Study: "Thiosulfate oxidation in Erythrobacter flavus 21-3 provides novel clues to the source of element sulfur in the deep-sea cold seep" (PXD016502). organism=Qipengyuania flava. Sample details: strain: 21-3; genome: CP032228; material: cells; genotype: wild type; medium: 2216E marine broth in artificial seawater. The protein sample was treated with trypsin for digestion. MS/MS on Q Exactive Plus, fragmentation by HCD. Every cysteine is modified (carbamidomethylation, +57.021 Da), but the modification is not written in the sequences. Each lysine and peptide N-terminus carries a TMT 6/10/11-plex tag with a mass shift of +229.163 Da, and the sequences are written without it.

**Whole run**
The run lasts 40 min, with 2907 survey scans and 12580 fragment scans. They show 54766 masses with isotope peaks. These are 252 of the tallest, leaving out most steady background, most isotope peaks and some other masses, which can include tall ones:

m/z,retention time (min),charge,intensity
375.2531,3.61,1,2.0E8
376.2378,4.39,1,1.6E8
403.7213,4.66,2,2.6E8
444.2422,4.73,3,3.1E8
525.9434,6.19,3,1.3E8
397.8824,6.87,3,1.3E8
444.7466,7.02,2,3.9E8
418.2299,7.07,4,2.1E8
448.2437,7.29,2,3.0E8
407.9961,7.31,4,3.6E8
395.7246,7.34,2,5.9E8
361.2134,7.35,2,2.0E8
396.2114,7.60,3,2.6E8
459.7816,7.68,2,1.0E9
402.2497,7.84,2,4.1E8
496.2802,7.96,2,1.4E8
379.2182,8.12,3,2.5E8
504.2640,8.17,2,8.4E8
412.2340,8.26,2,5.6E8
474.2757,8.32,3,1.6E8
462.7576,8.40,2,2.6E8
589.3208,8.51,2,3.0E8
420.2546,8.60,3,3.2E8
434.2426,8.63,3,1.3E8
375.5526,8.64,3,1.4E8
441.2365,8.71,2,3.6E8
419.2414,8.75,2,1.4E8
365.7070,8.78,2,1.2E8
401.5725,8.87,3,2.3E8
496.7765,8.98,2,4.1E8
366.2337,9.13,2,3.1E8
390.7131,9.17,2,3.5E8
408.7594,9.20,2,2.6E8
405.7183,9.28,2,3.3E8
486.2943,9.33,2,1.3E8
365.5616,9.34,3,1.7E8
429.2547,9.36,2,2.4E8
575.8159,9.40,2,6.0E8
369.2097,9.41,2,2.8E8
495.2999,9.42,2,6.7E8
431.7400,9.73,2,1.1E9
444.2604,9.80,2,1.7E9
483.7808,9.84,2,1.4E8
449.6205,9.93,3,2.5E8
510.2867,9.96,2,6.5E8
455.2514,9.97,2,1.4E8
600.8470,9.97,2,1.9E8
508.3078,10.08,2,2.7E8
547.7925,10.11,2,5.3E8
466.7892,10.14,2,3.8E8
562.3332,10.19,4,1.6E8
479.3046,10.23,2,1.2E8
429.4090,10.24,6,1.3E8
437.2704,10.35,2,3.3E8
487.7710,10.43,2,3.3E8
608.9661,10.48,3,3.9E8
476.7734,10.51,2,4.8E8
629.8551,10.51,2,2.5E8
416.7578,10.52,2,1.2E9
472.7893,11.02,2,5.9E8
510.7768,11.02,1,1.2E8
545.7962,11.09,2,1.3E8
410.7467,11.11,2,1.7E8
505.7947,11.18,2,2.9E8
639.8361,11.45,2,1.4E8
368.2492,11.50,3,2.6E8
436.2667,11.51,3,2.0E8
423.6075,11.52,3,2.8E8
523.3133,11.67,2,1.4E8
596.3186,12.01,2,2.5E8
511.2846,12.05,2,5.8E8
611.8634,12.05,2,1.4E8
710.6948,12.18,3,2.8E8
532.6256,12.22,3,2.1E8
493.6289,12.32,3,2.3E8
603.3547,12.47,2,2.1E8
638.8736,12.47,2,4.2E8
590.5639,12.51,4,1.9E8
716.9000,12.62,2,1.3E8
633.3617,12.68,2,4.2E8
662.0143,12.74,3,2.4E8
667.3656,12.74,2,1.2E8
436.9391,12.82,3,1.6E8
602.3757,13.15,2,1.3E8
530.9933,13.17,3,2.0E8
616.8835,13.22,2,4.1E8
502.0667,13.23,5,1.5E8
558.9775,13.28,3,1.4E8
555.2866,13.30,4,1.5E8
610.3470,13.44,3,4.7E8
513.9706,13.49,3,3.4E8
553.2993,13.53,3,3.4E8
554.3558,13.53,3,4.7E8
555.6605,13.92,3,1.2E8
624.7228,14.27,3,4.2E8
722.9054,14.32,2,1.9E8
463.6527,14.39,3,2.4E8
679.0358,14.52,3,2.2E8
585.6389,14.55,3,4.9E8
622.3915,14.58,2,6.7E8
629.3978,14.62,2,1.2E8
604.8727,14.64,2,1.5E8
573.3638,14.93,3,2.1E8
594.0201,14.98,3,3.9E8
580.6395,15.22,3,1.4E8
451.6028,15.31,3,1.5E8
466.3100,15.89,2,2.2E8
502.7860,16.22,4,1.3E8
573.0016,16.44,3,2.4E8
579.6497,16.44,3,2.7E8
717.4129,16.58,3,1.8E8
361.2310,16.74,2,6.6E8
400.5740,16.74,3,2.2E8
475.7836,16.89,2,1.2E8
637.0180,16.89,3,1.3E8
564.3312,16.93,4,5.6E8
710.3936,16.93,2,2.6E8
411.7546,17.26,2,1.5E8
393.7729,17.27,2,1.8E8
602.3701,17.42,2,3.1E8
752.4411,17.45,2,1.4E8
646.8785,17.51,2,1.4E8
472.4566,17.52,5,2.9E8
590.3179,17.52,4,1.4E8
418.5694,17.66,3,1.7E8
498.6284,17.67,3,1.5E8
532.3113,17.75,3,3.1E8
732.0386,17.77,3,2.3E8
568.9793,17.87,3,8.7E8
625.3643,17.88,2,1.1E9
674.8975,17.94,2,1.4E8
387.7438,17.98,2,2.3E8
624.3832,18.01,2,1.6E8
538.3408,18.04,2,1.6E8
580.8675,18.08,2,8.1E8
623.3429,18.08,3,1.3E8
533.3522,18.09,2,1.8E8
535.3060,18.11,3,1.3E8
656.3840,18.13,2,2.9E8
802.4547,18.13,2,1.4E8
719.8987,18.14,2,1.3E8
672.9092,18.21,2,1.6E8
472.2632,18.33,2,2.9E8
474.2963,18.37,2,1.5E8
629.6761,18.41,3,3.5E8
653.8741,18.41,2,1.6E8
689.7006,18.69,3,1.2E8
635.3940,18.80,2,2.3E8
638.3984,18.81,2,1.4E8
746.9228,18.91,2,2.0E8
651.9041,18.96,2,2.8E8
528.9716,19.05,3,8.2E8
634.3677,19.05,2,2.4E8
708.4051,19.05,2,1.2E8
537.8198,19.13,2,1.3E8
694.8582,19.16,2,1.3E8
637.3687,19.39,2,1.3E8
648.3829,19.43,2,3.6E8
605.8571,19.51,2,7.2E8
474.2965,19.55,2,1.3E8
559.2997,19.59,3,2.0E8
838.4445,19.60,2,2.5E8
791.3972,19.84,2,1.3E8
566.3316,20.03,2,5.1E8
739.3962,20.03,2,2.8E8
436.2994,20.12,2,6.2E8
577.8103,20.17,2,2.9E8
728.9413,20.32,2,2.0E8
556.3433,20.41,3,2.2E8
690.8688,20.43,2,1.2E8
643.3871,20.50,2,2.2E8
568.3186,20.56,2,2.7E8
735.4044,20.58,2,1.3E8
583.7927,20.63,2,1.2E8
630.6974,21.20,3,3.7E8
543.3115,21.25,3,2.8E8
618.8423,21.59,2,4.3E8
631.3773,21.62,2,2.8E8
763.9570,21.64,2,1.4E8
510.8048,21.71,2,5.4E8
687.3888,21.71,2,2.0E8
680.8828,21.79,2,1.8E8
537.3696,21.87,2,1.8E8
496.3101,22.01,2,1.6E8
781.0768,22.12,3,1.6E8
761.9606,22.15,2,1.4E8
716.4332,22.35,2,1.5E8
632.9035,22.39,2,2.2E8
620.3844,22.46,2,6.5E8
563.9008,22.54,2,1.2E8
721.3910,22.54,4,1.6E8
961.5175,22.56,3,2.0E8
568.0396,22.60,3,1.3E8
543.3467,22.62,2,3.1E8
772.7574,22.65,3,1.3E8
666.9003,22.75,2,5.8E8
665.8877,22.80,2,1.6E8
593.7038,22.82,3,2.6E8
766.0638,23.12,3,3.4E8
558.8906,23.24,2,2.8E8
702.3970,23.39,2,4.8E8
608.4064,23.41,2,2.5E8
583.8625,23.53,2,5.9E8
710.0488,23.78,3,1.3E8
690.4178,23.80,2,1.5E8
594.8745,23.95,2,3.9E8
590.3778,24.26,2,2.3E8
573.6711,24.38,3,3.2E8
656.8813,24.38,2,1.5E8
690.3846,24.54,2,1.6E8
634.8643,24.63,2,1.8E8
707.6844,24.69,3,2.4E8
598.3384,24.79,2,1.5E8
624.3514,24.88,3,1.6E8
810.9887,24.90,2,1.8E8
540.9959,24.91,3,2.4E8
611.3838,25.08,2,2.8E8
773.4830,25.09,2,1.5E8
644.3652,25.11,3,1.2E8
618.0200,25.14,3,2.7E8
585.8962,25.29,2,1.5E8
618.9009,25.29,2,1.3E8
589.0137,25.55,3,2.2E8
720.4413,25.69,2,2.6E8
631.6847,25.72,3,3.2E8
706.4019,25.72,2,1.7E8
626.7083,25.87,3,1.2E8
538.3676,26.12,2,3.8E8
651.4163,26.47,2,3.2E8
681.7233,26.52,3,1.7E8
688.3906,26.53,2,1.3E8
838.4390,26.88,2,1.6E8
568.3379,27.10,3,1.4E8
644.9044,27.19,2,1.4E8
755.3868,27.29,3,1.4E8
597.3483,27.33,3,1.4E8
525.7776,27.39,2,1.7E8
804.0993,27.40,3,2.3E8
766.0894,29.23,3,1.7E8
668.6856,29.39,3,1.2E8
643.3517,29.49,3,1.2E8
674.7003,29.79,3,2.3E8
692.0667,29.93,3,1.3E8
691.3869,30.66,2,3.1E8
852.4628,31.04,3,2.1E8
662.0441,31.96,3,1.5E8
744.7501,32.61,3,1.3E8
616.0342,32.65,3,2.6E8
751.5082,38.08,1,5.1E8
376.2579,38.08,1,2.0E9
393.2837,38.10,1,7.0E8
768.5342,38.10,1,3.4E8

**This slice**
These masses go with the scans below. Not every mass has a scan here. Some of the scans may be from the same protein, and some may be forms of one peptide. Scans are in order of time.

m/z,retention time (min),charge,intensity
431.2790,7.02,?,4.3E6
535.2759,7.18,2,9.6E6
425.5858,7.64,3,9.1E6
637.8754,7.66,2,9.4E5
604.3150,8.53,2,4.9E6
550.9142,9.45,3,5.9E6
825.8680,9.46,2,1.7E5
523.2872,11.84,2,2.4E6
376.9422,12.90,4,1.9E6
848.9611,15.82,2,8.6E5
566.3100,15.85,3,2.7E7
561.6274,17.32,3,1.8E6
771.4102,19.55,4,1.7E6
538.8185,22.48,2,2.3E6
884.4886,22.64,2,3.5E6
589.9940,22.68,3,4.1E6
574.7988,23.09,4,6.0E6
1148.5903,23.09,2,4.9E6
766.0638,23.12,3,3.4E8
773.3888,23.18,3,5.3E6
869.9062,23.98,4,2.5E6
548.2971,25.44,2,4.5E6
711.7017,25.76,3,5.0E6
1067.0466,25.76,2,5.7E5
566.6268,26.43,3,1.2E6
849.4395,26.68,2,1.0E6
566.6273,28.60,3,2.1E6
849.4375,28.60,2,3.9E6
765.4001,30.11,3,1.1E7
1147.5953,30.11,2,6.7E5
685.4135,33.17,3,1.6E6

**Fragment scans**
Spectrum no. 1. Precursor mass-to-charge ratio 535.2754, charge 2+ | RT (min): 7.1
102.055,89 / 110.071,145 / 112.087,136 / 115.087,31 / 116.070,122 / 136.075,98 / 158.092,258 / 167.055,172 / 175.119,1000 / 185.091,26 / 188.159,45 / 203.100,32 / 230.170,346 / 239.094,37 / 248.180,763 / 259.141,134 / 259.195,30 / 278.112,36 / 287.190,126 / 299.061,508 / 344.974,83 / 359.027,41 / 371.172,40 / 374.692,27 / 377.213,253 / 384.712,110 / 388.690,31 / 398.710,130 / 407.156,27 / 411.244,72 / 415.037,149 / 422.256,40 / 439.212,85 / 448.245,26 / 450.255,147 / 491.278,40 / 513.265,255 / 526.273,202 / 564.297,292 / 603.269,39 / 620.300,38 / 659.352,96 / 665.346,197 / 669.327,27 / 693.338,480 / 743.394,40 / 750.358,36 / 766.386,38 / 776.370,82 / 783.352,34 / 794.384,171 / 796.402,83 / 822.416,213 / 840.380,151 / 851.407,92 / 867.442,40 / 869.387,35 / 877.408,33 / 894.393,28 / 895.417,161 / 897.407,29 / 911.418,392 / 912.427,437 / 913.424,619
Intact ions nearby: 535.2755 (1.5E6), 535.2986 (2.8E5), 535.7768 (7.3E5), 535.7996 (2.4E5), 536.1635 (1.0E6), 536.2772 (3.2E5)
Marked peaks: y1 (175.119); y3 (377.213); y5 (620.300); y6 (783.352); b1 (287.190); b2 (450.255); b3 (564.297); b4 (693.338); b5 (794.384); y1-NH3 (158.092); y2-NH3 (259.141); y5-NH3 (603.269); b5-H2O (776.370); a1 (259.195); a2 (422.256); a4 (665.346); a5 (766.386); precursor-H2O²⁺ (526.273); internal YNE (407.156); E immonium (102.055); R-NH3 immonium (112.087); Y immonium (136.075); intact tag (230.170)
Call: GYNETTR
Probability: 0.99
Also possible: none
Source protein: Membrane protein insertase YidC (yidC, A0A5P6N795, Qipengyuania flava)

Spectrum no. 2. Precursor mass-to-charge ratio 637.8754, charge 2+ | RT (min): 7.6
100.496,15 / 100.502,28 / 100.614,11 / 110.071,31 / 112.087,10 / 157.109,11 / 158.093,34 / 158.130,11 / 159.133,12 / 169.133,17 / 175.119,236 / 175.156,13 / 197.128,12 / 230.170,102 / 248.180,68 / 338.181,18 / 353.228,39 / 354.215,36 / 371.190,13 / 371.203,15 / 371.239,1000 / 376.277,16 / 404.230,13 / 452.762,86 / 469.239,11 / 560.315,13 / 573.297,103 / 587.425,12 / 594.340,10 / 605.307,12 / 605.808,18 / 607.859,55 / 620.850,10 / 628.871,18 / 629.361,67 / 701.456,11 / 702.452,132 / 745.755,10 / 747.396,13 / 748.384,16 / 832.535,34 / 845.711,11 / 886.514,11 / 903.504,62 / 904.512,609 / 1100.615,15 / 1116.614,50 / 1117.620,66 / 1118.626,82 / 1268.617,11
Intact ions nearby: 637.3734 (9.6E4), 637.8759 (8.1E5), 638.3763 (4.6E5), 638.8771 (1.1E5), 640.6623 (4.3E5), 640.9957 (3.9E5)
Marked peaks: y1 (175.119); y3 (371.239); y5 (573.297); b1 (587.425); b2 (702.452); b4 (904.512); b4²⁺ (452.762); y1-H2O (157.109); y1-NH3 (158.093); y3-H2O (353.228); y3-NH3 (354.215); y4-NH3 (469.239); precursor-H2O²⁺ (628.871); precursor-NH3²⁺ (629.361); internal PV-CO (169.133); internal PV (197.128); R-NH3 immonium (112.087); intact tag (230.170)
Call: KDSDPVR
Probability: 0.95
Also possible: none
Source protein: Membrane protein insertase YidC (yidC, A0A5P6N795, Qipengyuania flava)

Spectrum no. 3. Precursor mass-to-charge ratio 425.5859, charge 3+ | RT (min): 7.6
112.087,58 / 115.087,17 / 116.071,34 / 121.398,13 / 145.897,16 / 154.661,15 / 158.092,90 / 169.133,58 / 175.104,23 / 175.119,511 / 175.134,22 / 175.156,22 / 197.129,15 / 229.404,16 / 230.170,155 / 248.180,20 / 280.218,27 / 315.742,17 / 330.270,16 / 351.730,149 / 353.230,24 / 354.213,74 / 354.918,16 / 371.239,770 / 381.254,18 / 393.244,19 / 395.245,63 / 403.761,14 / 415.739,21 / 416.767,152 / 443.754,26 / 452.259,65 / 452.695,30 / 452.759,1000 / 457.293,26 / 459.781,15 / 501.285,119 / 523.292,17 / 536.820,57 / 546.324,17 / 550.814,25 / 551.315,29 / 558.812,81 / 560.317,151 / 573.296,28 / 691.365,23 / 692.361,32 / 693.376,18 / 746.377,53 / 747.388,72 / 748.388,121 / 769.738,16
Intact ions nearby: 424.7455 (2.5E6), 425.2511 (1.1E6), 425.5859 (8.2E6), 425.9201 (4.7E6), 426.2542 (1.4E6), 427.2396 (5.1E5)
Same neutral mass as scan 2, in a different charge state and at about the same time. Shared peaks include that scan's b4²⁺, y1, y3 and y5.
Marked peaks: y1 (175.119); y3 (371.239); y5 (573.296); b2²⁺ (351.730); b3²⁺ (395.245); b4²⁺ (452.759); b5²⁺ (501.285); b6²⁺ (550.814); y1-NH3 (158.092); y3-H2O (353.230); y3-NH3 (354.213); b4-H2O²⁺ (443.754); internal PV-CO (169.133); internal PV (197.129); R-NH3 immonium (112.087); intact tag (230.170); b6²⁺+i (551.315)
Call: KDSDPVR
Probability: 0.98
Also possible: none
Source protein: Membrane protein insertase YidC (yidC, A0A5P6N795, Qipengyuania flava)

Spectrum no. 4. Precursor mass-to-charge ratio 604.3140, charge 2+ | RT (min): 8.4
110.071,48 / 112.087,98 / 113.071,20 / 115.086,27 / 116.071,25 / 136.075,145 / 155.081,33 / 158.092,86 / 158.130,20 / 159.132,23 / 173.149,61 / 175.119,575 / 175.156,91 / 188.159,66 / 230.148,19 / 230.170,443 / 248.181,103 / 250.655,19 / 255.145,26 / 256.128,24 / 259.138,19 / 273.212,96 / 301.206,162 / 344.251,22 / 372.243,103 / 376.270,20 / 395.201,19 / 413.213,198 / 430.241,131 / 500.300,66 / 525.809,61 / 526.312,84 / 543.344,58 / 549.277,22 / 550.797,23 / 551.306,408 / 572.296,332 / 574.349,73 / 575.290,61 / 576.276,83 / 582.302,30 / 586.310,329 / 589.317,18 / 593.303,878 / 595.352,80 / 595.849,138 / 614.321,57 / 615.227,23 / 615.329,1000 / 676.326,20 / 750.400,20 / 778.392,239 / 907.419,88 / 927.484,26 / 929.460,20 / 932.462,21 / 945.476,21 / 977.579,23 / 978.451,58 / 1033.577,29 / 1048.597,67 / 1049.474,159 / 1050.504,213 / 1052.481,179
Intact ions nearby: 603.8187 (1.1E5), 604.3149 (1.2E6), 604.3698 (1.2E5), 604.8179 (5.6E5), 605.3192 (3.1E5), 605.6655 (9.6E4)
Marked peaks: y1 (175.119); y4 (430.241); y5 (593.303); y8 (907.419); b1 (301.206); b2 (372.243); b3 (500.300); b4 (615.329); b5 (778.392); b7 (932.462); y1-NH3 (158.092); y2-NH3 (259.138); y4-NH3 (413.213); y5-H2O (575.290); y5-NH3 (576.276); a1 (273.212); a2 (344.251); a5 (750.400); internal PG (155.081); internal PGT (256.128); R-NH3 immonium (112.087); Y immonium (136.075); intact tag (230.170)
Call: AAQDYPGTR
Probability: 0.99
Also possible: none
Source protein: Homoserine kinase (thrB, A0A5P6NAJ5, Qipengyuania flava)

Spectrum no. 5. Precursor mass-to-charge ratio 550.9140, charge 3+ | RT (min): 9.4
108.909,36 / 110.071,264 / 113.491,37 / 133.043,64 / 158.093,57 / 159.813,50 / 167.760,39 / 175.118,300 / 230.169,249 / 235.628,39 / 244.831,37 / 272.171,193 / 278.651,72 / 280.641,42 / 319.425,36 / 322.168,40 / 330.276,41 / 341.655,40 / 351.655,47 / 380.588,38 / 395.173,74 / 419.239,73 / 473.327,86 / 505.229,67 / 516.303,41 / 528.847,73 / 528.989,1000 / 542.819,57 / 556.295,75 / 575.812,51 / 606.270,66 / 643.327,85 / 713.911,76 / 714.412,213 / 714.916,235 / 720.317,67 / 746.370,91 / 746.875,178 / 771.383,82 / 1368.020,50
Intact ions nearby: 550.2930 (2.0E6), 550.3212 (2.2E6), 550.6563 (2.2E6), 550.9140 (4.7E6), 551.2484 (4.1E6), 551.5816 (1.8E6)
Marked peaks: y1 (175.118); y2 (272.171); y3 (419.239); y4 (556.295); y4²⁺ (278.651); y5 (643.327); y5²⁺ (322.168); y7 (771.383); b2 (505.229); b3 (606.270); b4 (720.317); y1-NH3 (158.093); H immonium (110.071); C(cam) immonium (133.043); intact tag (230.169)
Call: DCTNCGASHFPR
Probability: 0.99
Also possible: none
Source protein: NAD(+) diphosphatase (D0Y83_13455, A0A5P6NDQ0, Qipengyuania flava)

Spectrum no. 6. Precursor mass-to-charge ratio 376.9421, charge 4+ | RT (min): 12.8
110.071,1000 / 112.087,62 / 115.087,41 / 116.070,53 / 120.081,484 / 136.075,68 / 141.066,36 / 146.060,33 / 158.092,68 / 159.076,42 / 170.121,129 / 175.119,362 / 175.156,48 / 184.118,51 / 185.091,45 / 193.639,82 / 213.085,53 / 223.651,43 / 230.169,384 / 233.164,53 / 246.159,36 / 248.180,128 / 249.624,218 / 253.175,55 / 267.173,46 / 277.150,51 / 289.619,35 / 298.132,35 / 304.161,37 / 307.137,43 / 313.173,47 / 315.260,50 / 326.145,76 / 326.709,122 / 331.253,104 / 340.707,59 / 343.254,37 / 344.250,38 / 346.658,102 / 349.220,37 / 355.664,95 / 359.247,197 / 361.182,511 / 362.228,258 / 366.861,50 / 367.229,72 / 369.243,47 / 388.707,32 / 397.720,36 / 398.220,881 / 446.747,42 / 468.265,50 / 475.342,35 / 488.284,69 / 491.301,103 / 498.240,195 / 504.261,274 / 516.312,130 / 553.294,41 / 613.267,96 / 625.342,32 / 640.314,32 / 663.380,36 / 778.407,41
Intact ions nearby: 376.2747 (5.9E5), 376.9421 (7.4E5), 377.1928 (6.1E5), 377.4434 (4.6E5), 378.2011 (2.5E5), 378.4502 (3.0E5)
Marked peaks: y1 (175.119); y2 (304.161); y3 (361.182); y4 (498.240); y4²⁺ (249.624); y5 (613.267); y5²⁺ (307.137); y6²⁺ (355.664); b1²⁺ (193.639); b2²⁺ (267.173); b3²⁺ (340.707); b4²⁺ (398.220); b5²⁺ (446.747); b6²⁺ (504.261); y1-NH3 (158.092); y5-H2O²⁺ (298.132); y6-H2O²⁺ (346.658); b2-NH3 (516.312); b3-NH3 (663.380); b4-NH3 (778.407); internal DP-CO (185.091); internal DP (213.085); H immonium (110.071); R-NH3 immonium (112.087); F immonium (120.081); intact tag (230.169)
Call: RFFDPDHGER
Probability: 0.99
Also possible: none
Source protein: HlyC/CorC family transporter (D0Y83_13395, A0A5P6NDP5, Qipengyuania flava)

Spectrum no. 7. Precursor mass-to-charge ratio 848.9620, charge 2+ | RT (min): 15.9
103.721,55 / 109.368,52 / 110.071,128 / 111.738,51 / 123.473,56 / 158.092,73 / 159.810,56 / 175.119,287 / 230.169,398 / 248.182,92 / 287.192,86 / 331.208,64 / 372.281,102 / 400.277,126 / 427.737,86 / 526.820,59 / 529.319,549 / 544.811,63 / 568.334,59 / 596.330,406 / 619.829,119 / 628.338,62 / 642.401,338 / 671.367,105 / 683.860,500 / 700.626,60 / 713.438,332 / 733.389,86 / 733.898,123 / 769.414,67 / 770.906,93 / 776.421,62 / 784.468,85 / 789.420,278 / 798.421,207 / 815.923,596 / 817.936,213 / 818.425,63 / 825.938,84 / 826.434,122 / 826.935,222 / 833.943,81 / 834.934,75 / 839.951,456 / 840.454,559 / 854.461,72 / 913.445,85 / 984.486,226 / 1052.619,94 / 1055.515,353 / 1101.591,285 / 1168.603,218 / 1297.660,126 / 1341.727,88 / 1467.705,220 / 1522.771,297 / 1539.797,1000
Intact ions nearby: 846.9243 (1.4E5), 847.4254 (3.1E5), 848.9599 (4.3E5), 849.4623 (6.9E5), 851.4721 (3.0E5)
Marked peaks: y1 (175.119); y3 (331.208); y5 (596.330); y8 (913.445); y9 (984.486); y10 (1055.515); y11 (1168.603); y12 (1297.660); b1 (287.192); b2 (400.277); b3 (529.319); b4 (642.401); b5 (713.438); b6 (784.468); b9 (1101.591); b10²⁺ (619.829); b11²⁺ (683.860); b12²⁺ (733.389); y1-NH3 (158.092); a2 (372.281); precursor-H2O²⁺ (839.951); precursor-NH3²⁺ (840.454); H immonium (110.071); intact tag (230.169)
Call: GLELAASTEHQVGR
Probability: 0.99
Also possible: none
Source protein: TonB-dependent receptor (D0Y83_08845, A0A222EW14, Qipengyuania flava)

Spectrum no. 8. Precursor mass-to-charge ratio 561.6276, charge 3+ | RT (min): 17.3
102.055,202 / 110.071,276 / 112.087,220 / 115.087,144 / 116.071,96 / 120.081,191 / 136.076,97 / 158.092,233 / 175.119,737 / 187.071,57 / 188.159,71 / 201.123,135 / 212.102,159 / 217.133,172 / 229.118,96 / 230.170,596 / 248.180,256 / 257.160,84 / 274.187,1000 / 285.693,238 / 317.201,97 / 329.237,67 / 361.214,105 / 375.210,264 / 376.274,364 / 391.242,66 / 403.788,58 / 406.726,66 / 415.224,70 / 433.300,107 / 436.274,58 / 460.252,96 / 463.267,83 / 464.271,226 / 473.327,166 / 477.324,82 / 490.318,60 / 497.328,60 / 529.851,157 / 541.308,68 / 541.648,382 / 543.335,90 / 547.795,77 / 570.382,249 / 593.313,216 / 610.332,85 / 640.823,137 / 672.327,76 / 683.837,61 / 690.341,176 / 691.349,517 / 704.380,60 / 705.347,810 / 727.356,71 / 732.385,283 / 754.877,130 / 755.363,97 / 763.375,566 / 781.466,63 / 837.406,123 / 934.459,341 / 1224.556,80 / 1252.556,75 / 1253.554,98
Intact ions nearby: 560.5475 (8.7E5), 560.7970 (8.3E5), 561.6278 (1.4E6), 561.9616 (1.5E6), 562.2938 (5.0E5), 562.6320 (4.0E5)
Marked peaks: y1 (175.119); y2 (274.187); y4 (460.252); y6 (690.341); y7 (837.406); y8 (934.459); y11²⁺ (683.837); b1 (317.201); b2 (464.271); b3 (593.313); b4²⁺ (375.210); b9²⁺ (640.823); b10²⁺ (705.347); b11²⁺ (754.877); y1-NH3 (158.092); y2-NH3 (257.160); y6-H2O (672.327); b4-NH3 (732.385); b5-NH3²⁺ (415.224); a2 (436.274); internal GE (187.071); internal EV-CO (201.123); internal EV (229.118); E immonium (102.055); R-NH3 immonium (112.087); F immonium (120.081); intact tag (230.170)
Call: SFERPFETGEVR
Probability: 0.99
Also possible: none
Source protein: TonB-dependent receptor (D0Y83_08845, A0A222EW14, Qipengyuania flava)

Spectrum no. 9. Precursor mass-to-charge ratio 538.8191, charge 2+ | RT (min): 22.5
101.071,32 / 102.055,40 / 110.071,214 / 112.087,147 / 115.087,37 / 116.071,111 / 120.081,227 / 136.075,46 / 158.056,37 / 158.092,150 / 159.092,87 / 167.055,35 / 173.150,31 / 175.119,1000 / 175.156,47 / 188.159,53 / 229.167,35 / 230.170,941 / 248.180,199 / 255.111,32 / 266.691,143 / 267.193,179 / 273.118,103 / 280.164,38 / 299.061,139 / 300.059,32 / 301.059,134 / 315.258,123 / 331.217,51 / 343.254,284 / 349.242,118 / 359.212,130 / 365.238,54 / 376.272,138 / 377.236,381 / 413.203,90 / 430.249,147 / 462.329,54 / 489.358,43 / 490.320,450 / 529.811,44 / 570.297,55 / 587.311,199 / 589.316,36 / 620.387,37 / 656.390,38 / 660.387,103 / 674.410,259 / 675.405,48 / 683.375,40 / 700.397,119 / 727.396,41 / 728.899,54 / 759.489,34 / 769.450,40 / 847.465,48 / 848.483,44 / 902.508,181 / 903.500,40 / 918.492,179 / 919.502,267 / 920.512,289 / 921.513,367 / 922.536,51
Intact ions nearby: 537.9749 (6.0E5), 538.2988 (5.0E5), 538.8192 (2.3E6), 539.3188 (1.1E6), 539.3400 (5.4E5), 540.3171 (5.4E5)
Marked peaks: y1 (175.119); y5 (587.311); y6 (700.397); b1 (377.236); b2 (490.320); b4 (674.410); b6 (902.508); y1-NH3 (158.092); y2-NH3 (273.118); y6-NH3 (683.375); b4-H2O (656.390); a1 (349.242); a2 (462.329); precursor-H2O²⁺ (529.811); internal PSID (413.203); R-NH3 immonium (112.087); F immonium (120.081); intact tag (230.170)
Call: FLPSIDR
Probability: 0.50
Also possible: something unlisted (0.50)
Source protein: Lipopolysaccharide export system permease protein LptF (EKJ_26580, A0A3T1CLF9, Qipengyuania flava), if the peptide is right

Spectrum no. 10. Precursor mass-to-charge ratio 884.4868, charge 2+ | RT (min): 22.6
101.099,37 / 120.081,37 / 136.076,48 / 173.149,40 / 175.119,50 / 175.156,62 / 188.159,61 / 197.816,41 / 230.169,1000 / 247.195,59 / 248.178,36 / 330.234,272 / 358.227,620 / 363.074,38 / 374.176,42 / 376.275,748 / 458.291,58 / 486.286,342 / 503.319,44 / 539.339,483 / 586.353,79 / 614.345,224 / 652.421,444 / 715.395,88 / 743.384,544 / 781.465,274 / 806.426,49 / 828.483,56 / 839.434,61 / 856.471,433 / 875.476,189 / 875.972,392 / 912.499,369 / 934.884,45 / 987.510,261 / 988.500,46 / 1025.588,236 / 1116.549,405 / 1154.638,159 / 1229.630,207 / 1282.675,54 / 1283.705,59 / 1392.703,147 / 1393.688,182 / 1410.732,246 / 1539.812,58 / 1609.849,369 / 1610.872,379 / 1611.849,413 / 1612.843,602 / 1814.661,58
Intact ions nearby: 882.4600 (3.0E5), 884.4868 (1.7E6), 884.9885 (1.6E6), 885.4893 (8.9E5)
Marked peaks: y1 (376.275); y2 (539.339); y3 (652.421); y4 (781.465); y5 (912.499); y6 (1025.588); y7 (1154.638); y8 (1282.675); y9 (1410.732); b1 (358.227); b2 (486.286); b3 (614.345); b4 (743.384); b5 (856.471); b6 (987.510); b7 (1116.549); b8 (1229.630); b9 (1392.703); b5-NH3 (839.434); a1 (330.234); a2 (458.291); a3 (586.353); a4 (715.395); precursor-H2O²⁺ (875.476); precursor-NH3²⁺ (875.972); internal EIM (374.176); Y immonium (136.076); intact tag (230.169)
Call: QQQEIMELYK
Probability: 0.99
Also possible: none
Source protein: Membrane protein insertase YidC (yidC, A0A5P6N795, Qipengyuania flava)

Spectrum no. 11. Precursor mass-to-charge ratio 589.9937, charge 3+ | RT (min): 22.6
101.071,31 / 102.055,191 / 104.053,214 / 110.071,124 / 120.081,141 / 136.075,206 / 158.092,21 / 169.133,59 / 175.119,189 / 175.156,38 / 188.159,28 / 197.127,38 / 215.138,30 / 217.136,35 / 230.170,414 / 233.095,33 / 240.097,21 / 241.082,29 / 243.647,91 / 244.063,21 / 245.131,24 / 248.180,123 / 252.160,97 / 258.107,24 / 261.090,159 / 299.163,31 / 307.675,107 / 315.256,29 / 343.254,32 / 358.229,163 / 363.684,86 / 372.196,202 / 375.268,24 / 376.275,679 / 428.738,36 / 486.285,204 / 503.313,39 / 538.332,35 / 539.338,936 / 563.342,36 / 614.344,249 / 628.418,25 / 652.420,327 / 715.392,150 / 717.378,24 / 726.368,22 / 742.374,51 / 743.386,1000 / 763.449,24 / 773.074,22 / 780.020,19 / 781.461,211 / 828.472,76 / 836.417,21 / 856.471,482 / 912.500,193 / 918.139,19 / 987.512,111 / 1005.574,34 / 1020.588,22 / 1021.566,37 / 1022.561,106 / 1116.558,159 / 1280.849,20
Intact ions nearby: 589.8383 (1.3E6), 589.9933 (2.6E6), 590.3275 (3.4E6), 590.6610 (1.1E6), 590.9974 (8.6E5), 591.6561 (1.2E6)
The same neutral mass as scan 10, in a different charge state and at about the same time. The peaks in common include scan 10's b5, b6, b7, y1, y2, y3, y4 and y5.
Marked peaks: y1 (376.275); y2 (539.338); y3 (652.420); y4 (781.461); y5 (912.500); b1 (358.229); b2 (486.285); b3 (614.344); b4 (743.386); b5 (856.471); b6 (987.512); b7 (1116.558); y4-H2O (763.449); b4-NH3 (726.368); a4 (715.392); a5 (828.472); internal IM-CO (217.136); internal ME-CO (233.095); internal QE-H2O (240.097); internal IM (245.131); internal QE (258.107); internal ME (261.090); Q immonium (101.071); E immonium (102.055); M immonium (104.053); Y immonium (136.075); intact tag (230.170)
Call: QQQEIMELYK
Probability: 0.99
Also possible: none
Source protein: Membrane protein insertase YidC (yidC, A0A5P6N795, Qipengyuania flava)

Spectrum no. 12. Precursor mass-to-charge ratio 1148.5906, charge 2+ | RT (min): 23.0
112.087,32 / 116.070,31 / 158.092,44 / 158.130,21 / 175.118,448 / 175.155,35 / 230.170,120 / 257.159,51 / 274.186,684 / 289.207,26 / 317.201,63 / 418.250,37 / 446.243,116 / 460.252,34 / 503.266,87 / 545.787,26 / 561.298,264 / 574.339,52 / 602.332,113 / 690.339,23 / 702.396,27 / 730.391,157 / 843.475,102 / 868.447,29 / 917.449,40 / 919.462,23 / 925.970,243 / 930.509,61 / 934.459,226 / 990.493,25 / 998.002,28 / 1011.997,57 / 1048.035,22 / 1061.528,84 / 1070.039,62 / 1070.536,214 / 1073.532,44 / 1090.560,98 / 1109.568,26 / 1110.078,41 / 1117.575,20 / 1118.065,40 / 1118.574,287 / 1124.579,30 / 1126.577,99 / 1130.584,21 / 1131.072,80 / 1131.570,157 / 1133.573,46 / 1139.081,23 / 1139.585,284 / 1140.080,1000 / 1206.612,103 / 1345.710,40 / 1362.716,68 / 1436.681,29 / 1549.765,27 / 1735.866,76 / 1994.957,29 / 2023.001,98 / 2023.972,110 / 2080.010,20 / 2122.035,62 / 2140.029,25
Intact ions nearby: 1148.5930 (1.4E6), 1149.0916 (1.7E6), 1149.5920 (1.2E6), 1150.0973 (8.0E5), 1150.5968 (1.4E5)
Against scan 8, the neutral mass is about 613.31 Da heavier. The peaks in common include that scan's b1, y1, y2, y4, y6 and y8. Moved by the same mass, divided by the ion's charge: scan 8's b3 to 1206.612 (b9 here), b10²⁺ to 1011.997 (b16²⁺ here), b11²⁺ to 1061.528 (b17²⁺ here), y11²⁺ to 990.493 (y17²⁺ here).
Marked peaks: y1 (175.118); y2 (274.186); y4 (460.252); y5 (561.298); y6 (690.339); y8 (934.459); y9 (1090.560); y9²⁺ (545.787); y16²⁺ (925.970); y17²⁺ (990.493); b1 (317.201); b2 (446.243); b3 (503.266); b4 (602.332); b5 (730.391); b6 (843.475); b7 (930.509); b9 (1206.612); b10 (1362.716); b13 (1735.866); b13²⁺ (868.447); b16 (2023.001); b16²⁺ (1011.997); b17 (2122.035); b17²⁺ (1061.528); y1-NH3 (158.092); y2-NH3 (257.159); y9-NH3 (1073.532); y12-NH3 (1436.681); y13-NH3 (1549.765); a1 (289.207); a2 (418.250); a4 (574.339); a5 (702.396); precursor-H2O²⁺ (1139.585); precursor-NH3²⁺ (1140.080); R-NH3 immonium (112.087); intact tag (230.170)
Call: SEGVQLSFERPFETGEVR
Probability: 0.99
Also possible: none
Source protein: TonB-dependent receptor (D0Y83_08845, A0A222EW14, Qipengyuania flava)

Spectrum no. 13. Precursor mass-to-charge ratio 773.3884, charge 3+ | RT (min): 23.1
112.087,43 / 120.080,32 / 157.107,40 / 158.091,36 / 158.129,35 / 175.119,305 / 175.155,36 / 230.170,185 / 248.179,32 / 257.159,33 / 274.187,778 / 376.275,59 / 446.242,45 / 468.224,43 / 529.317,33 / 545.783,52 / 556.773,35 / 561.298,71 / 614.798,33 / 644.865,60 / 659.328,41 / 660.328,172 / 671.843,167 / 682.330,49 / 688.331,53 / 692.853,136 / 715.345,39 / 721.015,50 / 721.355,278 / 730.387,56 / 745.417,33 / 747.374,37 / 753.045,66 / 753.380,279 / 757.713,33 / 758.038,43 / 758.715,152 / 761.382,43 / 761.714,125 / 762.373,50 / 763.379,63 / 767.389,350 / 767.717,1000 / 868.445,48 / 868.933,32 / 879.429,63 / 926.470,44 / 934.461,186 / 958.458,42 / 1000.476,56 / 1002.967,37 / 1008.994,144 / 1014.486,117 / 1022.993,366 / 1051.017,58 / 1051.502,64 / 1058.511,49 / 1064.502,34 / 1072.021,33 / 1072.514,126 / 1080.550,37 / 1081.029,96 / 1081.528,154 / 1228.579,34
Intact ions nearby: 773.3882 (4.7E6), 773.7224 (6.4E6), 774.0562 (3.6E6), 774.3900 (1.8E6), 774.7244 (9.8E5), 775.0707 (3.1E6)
Marked peaks: y1 (175.119); y2 (274.187); y5 (561.298); y8 (934.461); y9²⁺ (545.783); b2 (446.242); b5 (730.387); b9 (1228.579); b10²⁺ (692.853); b13²⁺ (879.429); b15²⁺ (958.458); b16²⁺ (1022.993); b17²⁺ (1072.514); y1-H2O (157.107); y1-NH3 (158.091); y2-NH3 (257.159); b16-NH3²⁺ (1014.486); precursor-H2O³⁺ (767.389); precursor-NH3³⁺ (767.717); R-NH3 immonium (112.087); F immonium (120.080); intact tag (230.170)
Call: SEGVQLSFERPFETGEVR, carrying a sodium ion in place of a proton (+21.982 Da) at an undetermined site
Probability: 0.40
Also possible: something unlisted (0.60)
Source protein: TonB-dependent receptor (D0Y83_08845, A0A222EW14, Qipengyuania flava), if the peptide is right

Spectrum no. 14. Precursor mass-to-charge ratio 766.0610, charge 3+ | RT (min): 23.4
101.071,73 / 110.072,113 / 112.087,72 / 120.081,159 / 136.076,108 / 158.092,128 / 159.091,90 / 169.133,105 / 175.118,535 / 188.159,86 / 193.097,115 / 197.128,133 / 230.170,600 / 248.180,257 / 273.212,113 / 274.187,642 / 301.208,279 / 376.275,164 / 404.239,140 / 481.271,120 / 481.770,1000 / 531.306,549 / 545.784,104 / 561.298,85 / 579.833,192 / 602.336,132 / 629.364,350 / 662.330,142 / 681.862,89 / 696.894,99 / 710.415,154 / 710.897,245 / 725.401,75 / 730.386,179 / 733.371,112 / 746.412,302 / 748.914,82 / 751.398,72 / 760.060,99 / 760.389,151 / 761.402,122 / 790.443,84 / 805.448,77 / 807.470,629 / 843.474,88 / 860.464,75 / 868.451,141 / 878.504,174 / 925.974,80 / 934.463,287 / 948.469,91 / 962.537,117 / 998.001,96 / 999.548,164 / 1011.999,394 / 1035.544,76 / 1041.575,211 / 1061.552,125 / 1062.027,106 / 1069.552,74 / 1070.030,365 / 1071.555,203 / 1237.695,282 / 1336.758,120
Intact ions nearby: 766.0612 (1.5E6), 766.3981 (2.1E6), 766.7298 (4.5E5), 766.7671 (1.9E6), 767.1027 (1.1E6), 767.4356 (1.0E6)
Same neutral mass as scan 12, in a different charge state and at about the same time. The peaks in common include scan 12's b13²⁺, b16²⁺, y1, y2, y5, y8, y9²⁺ and y16²⁺.
Marked peaks: y1 (175.118); y2 (274.187); y5 (561.298); y8 (934.463); y9²⁺ (545.784); y16²⁺ (925.974); b4 (602.336); b5 (730.386); b6 (843.474); b10²⁺ (681.862); b13²⁺ (868.451); b16²⁺ (1011.999); y1-NH3 (158.092); precursor-H2O³⁺ (760.060); precursor-NH3³⁺ (760.389); Q immonium (101.071); R-NH3 immonium (112.087); F immonium (120.081); intact tag (230.170)
Call: SEGVQLSFERPFETGEVR
Probability: 0.99
Also possible: none
Source protein: TonB-dependent receptor (D0Y83_08845, A0A222EW14, Qipengyuania flava)

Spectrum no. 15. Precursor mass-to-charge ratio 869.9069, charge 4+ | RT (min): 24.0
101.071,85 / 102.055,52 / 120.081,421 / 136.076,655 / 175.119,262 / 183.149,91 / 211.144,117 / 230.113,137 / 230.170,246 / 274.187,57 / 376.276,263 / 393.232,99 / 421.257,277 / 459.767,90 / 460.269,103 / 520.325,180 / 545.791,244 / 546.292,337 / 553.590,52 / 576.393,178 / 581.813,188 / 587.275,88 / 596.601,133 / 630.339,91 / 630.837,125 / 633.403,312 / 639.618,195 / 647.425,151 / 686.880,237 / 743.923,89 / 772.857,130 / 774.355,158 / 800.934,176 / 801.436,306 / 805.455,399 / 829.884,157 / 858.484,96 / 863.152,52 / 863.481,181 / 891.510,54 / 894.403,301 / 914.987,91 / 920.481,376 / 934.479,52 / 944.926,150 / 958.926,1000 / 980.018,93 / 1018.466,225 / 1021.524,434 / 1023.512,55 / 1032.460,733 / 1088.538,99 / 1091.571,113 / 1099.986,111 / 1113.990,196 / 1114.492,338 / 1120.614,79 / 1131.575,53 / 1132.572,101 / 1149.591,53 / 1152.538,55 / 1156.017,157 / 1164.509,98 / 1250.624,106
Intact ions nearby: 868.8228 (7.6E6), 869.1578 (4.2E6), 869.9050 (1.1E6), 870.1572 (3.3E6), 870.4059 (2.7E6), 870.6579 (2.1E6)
Marked peaks: y1 (175.119); y2 (274.187); y3 (421.257); y4 (520.325); y5 (633.403); y7 (805.455); y8 (920.481); y9 (1021.524); y10 (1149.591); y11 (1250.624); b1 (393.232); b4 (774.355); b6 (1032.460); b10²⁺ (772.857); b11²⁺ (829.884); b11³⁺ (553.590); b12²⁺ (894.403); b12³⁺ (596.601); b13²⁺ (958.926); b13³⁺ (639.618); b15²⁺ (1113.990); b16²⁺ (1164.509); y10-H2O (1131.575); y10-NH3 (1132.572); b16-NH3²⁺ (1156.017); internal TQ (230.113); Q immonium (101.071); E immonium (102.055); F immonium (120.081); Y immonium (136.076); intact tag (230.170); b15²⁺+i (1114.492)
Call: YHEDEEDRLQNEEFYTQTDGDLVFVR
Probability: 0.99
Also possible: none
Source protein: TonB-dependent receptor (D0Y83_08845, A0A222EW14, Qipengyuania flava)

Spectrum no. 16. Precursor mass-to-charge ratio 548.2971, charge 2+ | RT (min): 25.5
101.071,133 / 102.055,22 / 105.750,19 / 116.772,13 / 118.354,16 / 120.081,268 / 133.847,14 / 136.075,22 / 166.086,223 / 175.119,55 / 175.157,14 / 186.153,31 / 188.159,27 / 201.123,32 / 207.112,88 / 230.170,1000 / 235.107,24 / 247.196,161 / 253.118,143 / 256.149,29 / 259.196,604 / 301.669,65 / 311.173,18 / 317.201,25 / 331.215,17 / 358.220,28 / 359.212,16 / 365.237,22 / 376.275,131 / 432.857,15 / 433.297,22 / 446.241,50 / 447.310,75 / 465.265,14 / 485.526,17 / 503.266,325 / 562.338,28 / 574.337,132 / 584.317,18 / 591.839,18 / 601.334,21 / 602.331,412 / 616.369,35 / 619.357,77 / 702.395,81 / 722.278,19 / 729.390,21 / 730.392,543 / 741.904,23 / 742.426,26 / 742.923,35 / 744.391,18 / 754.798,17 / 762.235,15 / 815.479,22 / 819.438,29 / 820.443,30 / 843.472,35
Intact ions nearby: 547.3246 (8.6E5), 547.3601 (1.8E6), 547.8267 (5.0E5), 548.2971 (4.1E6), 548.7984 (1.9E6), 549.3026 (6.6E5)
Against scan 14, this peptide measures about 1200.58 Da lighter. Shared peaks include that scan's b4, b5 and b6.
Marked peaks: y1 (166.086); y2 (253.118); b1 (317.201); b2 (446.241); b3 (503.266); b4 (602.331); b5 (730.392); b6 (843.472); y2-H2O (235.107); b4-H2O (584.317); a4 (574.337); a5 (702.395); a6 (815.479); Q immonium (101.071); E immonium (102.055); F immonium (120.081); intact tag (230.170)
Call: SEGVQLSF
Probability: 0.99
Also possible: none
Source protein: TonB-dependent receptor (D0Y83_08845, A0A222EW14, Qipengyuania flava)

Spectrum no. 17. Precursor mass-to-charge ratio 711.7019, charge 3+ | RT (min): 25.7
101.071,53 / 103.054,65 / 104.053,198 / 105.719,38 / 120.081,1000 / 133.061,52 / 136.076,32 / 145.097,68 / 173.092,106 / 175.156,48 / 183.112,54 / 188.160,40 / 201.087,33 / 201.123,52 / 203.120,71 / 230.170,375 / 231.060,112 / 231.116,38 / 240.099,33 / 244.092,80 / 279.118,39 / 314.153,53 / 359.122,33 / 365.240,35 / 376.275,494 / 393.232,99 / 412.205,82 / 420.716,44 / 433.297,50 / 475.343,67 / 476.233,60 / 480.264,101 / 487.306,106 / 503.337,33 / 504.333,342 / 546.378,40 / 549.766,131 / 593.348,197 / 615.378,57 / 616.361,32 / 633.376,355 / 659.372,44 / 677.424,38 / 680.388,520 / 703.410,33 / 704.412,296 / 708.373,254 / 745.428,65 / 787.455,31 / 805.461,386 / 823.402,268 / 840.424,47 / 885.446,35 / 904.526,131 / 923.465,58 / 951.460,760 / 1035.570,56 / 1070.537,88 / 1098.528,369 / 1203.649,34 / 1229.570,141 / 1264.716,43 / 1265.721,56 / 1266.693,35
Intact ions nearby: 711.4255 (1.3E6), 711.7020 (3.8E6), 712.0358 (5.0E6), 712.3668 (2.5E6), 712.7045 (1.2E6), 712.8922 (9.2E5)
Marked peaks: y1 (376.275); y2 (504.333); y3 (633.376); y4 (704.412); y5 (805.461); y6 (904.526); y7 (1035.570); b1 (393.232); b2 (480.264); b3 (593.348); b4 (708.373); b5 (823.402); b6 (951.460); b7 (1098.528); b8 (1229.570); y2-NH3 (487.306); y5-H2O (787.455); a1 (365.240); a6 (923.465); a7 (1070.537); internal TA-CO (145.097); internal TA (173.092); internal SI-H2O (183.112); internal AE (201.087); internal SI (201.123); internal MV-CO (203.120); internal DD (231.060); internal MV (231.116); internal DQ (244.092); internal FM (279.118); internal DDQ (359.122); Q immonium (101.071); M immonium (104.053); F immonium (120.081); Y immonium (136.076); intact tag (230.170)
Call: YSIDDQFMVTAEQK
Probability: 0.99
Also possible: none
Source protein: Membrane protein insertase YidC (yidC, A0A5P6N795, Qipengyuania flava)

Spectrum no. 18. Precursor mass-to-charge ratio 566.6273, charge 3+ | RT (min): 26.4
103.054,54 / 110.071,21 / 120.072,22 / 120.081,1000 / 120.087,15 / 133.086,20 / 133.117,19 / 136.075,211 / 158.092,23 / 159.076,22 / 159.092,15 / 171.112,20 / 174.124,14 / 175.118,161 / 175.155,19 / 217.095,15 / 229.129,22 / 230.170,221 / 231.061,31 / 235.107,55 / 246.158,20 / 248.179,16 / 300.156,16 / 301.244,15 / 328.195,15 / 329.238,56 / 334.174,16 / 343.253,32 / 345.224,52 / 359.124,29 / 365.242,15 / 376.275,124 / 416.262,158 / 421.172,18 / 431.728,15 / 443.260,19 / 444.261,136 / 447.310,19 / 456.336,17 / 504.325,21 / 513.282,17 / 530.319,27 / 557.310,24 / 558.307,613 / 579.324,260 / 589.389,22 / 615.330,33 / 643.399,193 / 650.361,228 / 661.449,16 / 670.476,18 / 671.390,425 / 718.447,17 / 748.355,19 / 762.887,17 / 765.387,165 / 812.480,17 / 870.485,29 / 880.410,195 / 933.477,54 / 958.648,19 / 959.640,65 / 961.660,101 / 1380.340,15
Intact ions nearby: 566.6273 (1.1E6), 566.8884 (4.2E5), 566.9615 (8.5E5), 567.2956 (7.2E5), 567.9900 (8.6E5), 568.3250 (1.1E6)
Marked peaks: y1 (175.118); y2 (246.158); y3 (345.224); y4 (416.262); y5 (579.324); y6 (650.361); y7 (765.387); y8 (880.410); b1 (329.238); b2 (444.261); b3 (558.307); b4 (671.390); b6 (933.477); y1-NH3 (158.092); y2-NH3 (229.129); y3-NH3 (328.195); y7-NH3 (748.355); a1 (301.244); a4 (643.399); internal AV (171.112); internal DN(deam) (231.061); internal AY (235.107); internal YAV (334.174); internal N(deam)AYA (421.172); F immonium (120.081); Y immonium (136.075); intact tag (230.170)
Call: VDNLFDN(deam)AYAVAR
Probability: 0.90
Also possible: none
Source protein: TonB-dependent receptor (D0Y83_08845, A0A222EW14, Qipengyuania flava)

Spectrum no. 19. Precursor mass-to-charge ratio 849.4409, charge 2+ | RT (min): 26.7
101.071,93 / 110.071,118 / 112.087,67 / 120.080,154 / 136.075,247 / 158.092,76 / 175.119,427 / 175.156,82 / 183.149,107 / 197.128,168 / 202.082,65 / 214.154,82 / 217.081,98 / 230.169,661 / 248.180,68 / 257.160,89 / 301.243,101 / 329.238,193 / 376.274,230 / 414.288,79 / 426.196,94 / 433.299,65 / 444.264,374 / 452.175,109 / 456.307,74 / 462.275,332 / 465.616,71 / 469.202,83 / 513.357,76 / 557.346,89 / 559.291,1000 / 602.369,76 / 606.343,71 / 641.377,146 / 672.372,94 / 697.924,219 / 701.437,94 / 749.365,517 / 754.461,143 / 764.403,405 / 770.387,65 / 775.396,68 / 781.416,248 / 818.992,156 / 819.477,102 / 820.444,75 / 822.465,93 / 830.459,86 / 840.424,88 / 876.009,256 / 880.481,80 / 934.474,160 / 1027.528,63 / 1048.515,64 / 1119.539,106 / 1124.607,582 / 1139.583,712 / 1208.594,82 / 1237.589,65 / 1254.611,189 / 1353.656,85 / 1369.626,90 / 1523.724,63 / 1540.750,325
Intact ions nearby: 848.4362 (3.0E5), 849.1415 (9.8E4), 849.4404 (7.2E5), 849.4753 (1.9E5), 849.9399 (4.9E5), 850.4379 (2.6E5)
The same neutral mass as scan 18, in a different charge state and at about the same time. A modification may sit on another residue here, which would move the fragments between the two sites. The peaks in common include scan 18's b1, b2 and y1.
Marked peaks: y1 (175.119); y7 (764.403); y10 (1139.583); y11 (1254.611); y12 (1369.626); b1 (329.238); b2 (444.264); b3 (559.291); b4 (672.372); b6 (934.474); b7 (1048.515); b8 (1119.539); b10 (1353.656); y1-NH3 (158.092); y11-NH3 (1237.589); a1 (301.243); precursor-H2O²⁺ (840.424); R-NH3 immonium (112.087); F immonium (120.080); Y immonium (136.075); intact tag (230.169)
Call: VDN(deam)LFDNAYAVAR
Probability: 0.99
Also possible: none
Source protein: TonB-dependent receptor (D0Y83_08845, A0A222EW14, Qipengyuania flava)

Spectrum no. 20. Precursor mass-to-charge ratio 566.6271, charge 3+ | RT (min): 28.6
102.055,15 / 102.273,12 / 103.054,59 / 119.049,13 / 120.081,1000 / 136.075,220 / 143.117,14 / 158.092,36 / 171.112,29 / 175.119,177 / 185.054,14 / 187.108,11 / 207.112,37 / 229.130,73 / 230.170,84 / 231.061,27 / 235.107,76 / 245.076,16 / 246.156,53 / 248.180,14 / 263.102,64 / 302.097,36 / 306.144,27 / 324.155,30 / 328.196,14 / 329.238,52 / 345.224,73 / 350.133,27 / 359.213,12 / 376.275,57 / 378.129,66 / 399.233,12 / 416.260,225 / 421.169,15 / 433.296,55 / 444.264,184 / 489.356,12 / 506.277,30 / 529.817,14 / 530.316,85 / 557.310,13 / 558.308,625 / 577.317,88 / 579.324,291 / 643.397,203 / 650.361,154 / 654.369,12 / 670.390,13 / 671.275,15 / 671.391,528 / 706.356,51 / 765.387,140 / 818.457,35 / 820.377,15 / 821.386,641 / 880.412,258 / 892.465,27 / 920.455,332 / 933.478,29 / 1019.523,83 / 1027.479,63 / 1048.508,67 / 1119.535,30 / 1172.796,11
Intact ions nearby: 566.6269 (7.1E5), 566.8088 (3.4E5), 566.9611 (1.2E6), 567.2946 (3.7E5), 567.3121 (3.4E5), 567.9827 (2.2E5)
The same precursor as scan 18, but 2 min later. The peaks in common include scan 18's y1, y2, y3, y4, y5, y6, y7 and y8.
Marked peaks: y1 (175.119); y2 (246.156); y3 (345.224); y4 (416.260); y5 (579.324); y6 (650.361); y7 (765.387); y8 (880.412); y9 (1027.479); b1 (329.238); b2 (444.264); b3 (558.308); b4 (671.391); b5 (818.457); b6 (933.478); b7 (1048.508); y1-NH3 (158.092); y2-NH3 (229.130); y3-NH3 (328.196); y4-NH3 (399.233); b4-NH3 (654.369); a3 (530.316); a4 (643.397); internal AV-CO (143.117); internal AV (171.112); internal AY-CO (207.112); internal DN(deam) (231.061); internal AY (235.107); internal FD (263.102); internal DN(deam)A (302.097); internal AYA (306.144); internal N(deam)AY (350.133); internal FDN(deam) (378.129); internal N(deam)AYA (421.169); F immonium (120.081); Y immonium (136.075); intact tag (230.170)
Call: VDNLFDN(deam)AYAVAR
Probability: 0.99
Also possible: none
Source protein: TonB-dependent receptor (D0Y83_08845, A0A222EW14, Qipengyuania flava)

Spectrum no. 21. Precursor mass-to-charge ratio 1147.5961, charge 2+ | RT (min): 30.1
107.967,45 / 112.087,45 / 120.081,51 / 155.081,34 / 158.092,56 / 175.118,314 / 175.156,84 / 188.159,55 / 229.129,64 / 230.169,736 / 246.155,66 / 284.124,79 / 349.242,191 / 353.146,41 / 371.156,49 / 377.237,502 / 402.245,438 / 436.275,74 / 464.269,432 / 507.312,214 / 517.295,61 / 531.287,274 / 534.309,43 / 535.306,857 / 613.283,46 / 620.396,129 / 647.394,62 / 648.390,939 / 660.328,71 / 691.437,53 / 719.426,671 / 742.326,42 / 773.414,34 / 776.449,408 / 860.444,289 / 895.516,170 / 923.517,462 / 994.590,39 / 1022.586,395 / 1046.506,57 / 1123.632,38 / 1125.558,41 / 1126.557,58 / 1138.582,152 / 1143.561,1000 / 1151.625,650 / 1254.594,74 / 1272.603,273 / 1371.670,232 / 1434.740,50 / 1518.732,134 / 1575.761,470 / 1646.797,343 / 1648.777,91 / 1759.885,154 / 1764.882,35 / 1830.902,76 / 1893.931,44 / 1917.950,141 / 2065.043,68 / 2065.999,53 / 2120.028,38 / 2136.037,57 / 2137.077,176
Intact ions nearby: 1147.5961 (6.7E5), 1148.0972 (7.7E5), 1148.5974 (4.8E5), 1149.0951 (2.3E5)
Marked peaks: y1 (175.118); y2 (246.155); y4 (402.245); y5 (531.287); y6 (660.328); y7 (773.414); y8 (860.444); y10 (1046.506); y11 (1143.561); y12 (1272.603); y13 (1371.670); y14 (1518.732); y15 (1575.761); y16 (1646.797); y17 (1759.885); y18 (1830.902); y19 (1917.950); b1 (377.237); b2 (464.269); b3 (535.306); b4 (648.390); b5 (719.426); b6 (776.449); b7 (923.517); b8 (1022.586); b9 (1151.625); b12 (1434.740); y1-NH3 (158.092); y2-NH3 (229.129); y11-H2O (1125.558); y12-H2O (1254.594); b3-H2O (517.295); a1 (349.242); a2 (436.275); a3 (507.312); a4 (620.396); a7 (895.516); a8 (994.590); a9 (1123.632); precursor-H2O²⁺ (1138.582); internal PG (155.081); internal EPG (284.124); internal PGES (371.156); internal PGESIE (613.283); R-NH3 immonium (112.087); F immonium (120.081); intact tag (230.169)
Call: FSALAGFVEPGESIEEGVAR
Probability: 0.99
Also possible: none
Source protein: NAD(+) diphosphatase (D0Y83_13455, A0A5P6NDQ0, Qipengyuania flava)

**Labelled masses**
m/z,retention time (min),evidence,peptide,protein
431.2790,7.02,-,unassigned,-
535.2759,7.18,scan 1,GYNETTR,yidC
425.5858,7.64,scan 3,KDSDPVR,yidC
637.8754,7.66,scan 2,KDSDPVR,yidC
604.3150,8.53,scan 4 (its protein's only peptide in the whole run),AAQDYPGTR,thrB (rests on one peptide)
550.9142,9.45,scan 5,DCTNCGASHFPR,NAD(+) diphosphatase (A0A5P6NDQ0)
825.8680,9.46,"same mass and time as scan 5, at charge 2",DCTNCGASHFPR,NAD(+) diphosphatase (A0A5P6NDQ0)
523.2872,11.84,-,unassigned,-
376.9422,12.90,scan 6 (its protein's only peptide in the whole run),RFFDPDHGER,HlyC/CorC family transporter (A0A5P6NDP5) (rests on one peptide)
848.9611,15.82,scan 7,GLELAASTEHQVGR,TonB-dependent receptor (A0A222EW14)
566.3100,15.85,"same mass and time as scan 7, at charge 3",GLELAASTEHQVGR,TonB-dependent receptor (A0A222EW14)
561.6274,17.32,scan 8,SFERPFETGEVR,TonB-dependent receptor (A0A222EW14)
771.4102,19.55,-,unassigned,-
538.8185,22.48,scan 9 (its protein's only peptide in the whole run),FLPSIDR (uncertain),"Lipopolysaccharide export system permease protein LptF (A0A3T1CLF9), if the peptide is right (rests on one peptide)"
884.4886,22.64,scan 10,QQQEIMELYK,yidC
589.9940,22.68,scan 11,QQQEIMELYK,yidC
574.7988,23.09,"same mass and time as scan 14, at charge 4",SEGVQLSFERPFETGEVR,TonB-dependent receptor (A0A222EW14)
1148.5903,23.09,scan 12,SEGVQLSFERPFETGEVR,TonB-dependent receptor (A0A222EW14)
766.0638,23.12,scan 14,SEGVQLSFERPFETGEVR,TonB-dependent receptor (A0A222EW14)
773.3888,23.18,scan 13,"SEGVQLSFERPFETGEVR plus a sodium ion in place of a proton (+21.982 Da), site not determined (only a guess)","TonB-dependent receptor (A0A222EW14), if the peptide is right"
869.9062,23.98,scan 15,YHEDEEDRLQNEEFYTQTDGDLVFVR,TonB-dependent receptor (A0A222EW14)
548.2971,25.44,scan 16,SEGVQLSF,TonB-dependent receptor (A0A222EW14)
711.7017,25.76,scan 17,YSIDDQFMVTAEQK,yidC
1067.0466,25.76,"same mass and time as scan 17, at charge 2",YSIDDQFMVTAEQK,yidC
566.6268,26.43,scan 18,VDNLFDN(deam)AYAVAR,TonB-dependent receptor (A0A222EW14)
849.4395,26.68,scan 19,VDN(deam)LFDNAYAVAR,TonB-dependent receptor (A0A222EW14)
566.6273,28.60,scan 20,VDNLFDN(deam)AYAVAR,TonB-dependent receptor (A0A222EW14)
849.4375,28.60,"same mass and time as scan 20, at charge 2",VDNLFDN(deam)AYAVAR,TonB-dependent receptor (A0A222EW14)
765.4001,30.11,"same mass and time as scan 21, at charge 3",FSALAGFVEPGESIEEGVAR,NAD(+) diphosphatase (A0A5P6NDQ0)
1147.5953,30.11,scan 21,FSALAGFVEPGESIEEGVAR,NAD(+) diphosphatase (A0A5P6NDQ0)
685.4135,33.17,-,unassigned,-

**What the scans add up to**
- Scans 1, 2, 3, 10, 11 and 17: 4 peptides of Membrane protein insertase YidC (yidC, A0A5P6N795, Qipengyuania flava). These scans cover residues 110-123, 183-196 and 418-427 of its 592 residues.
- Scans 5 and 21: 2 peptides of NAD(+) diphosphatase (D0Y83_13455, A0A5P6NDQ0, Qipengyuania flava). These scans cover residues 141-152 and 180-199 of its 286 residues.
- Scans 7, 8, 12, 14, 15, 16, 18, 19 and 20: 6 peptides of TonB-dependent receptor (D0Y83_08845, A0A222EW14, Qipengyuania flava). These scans cover residues 378-395, 404-429, 593-606 and 711-723 of its 744 residues. Scan 13 may belong here too.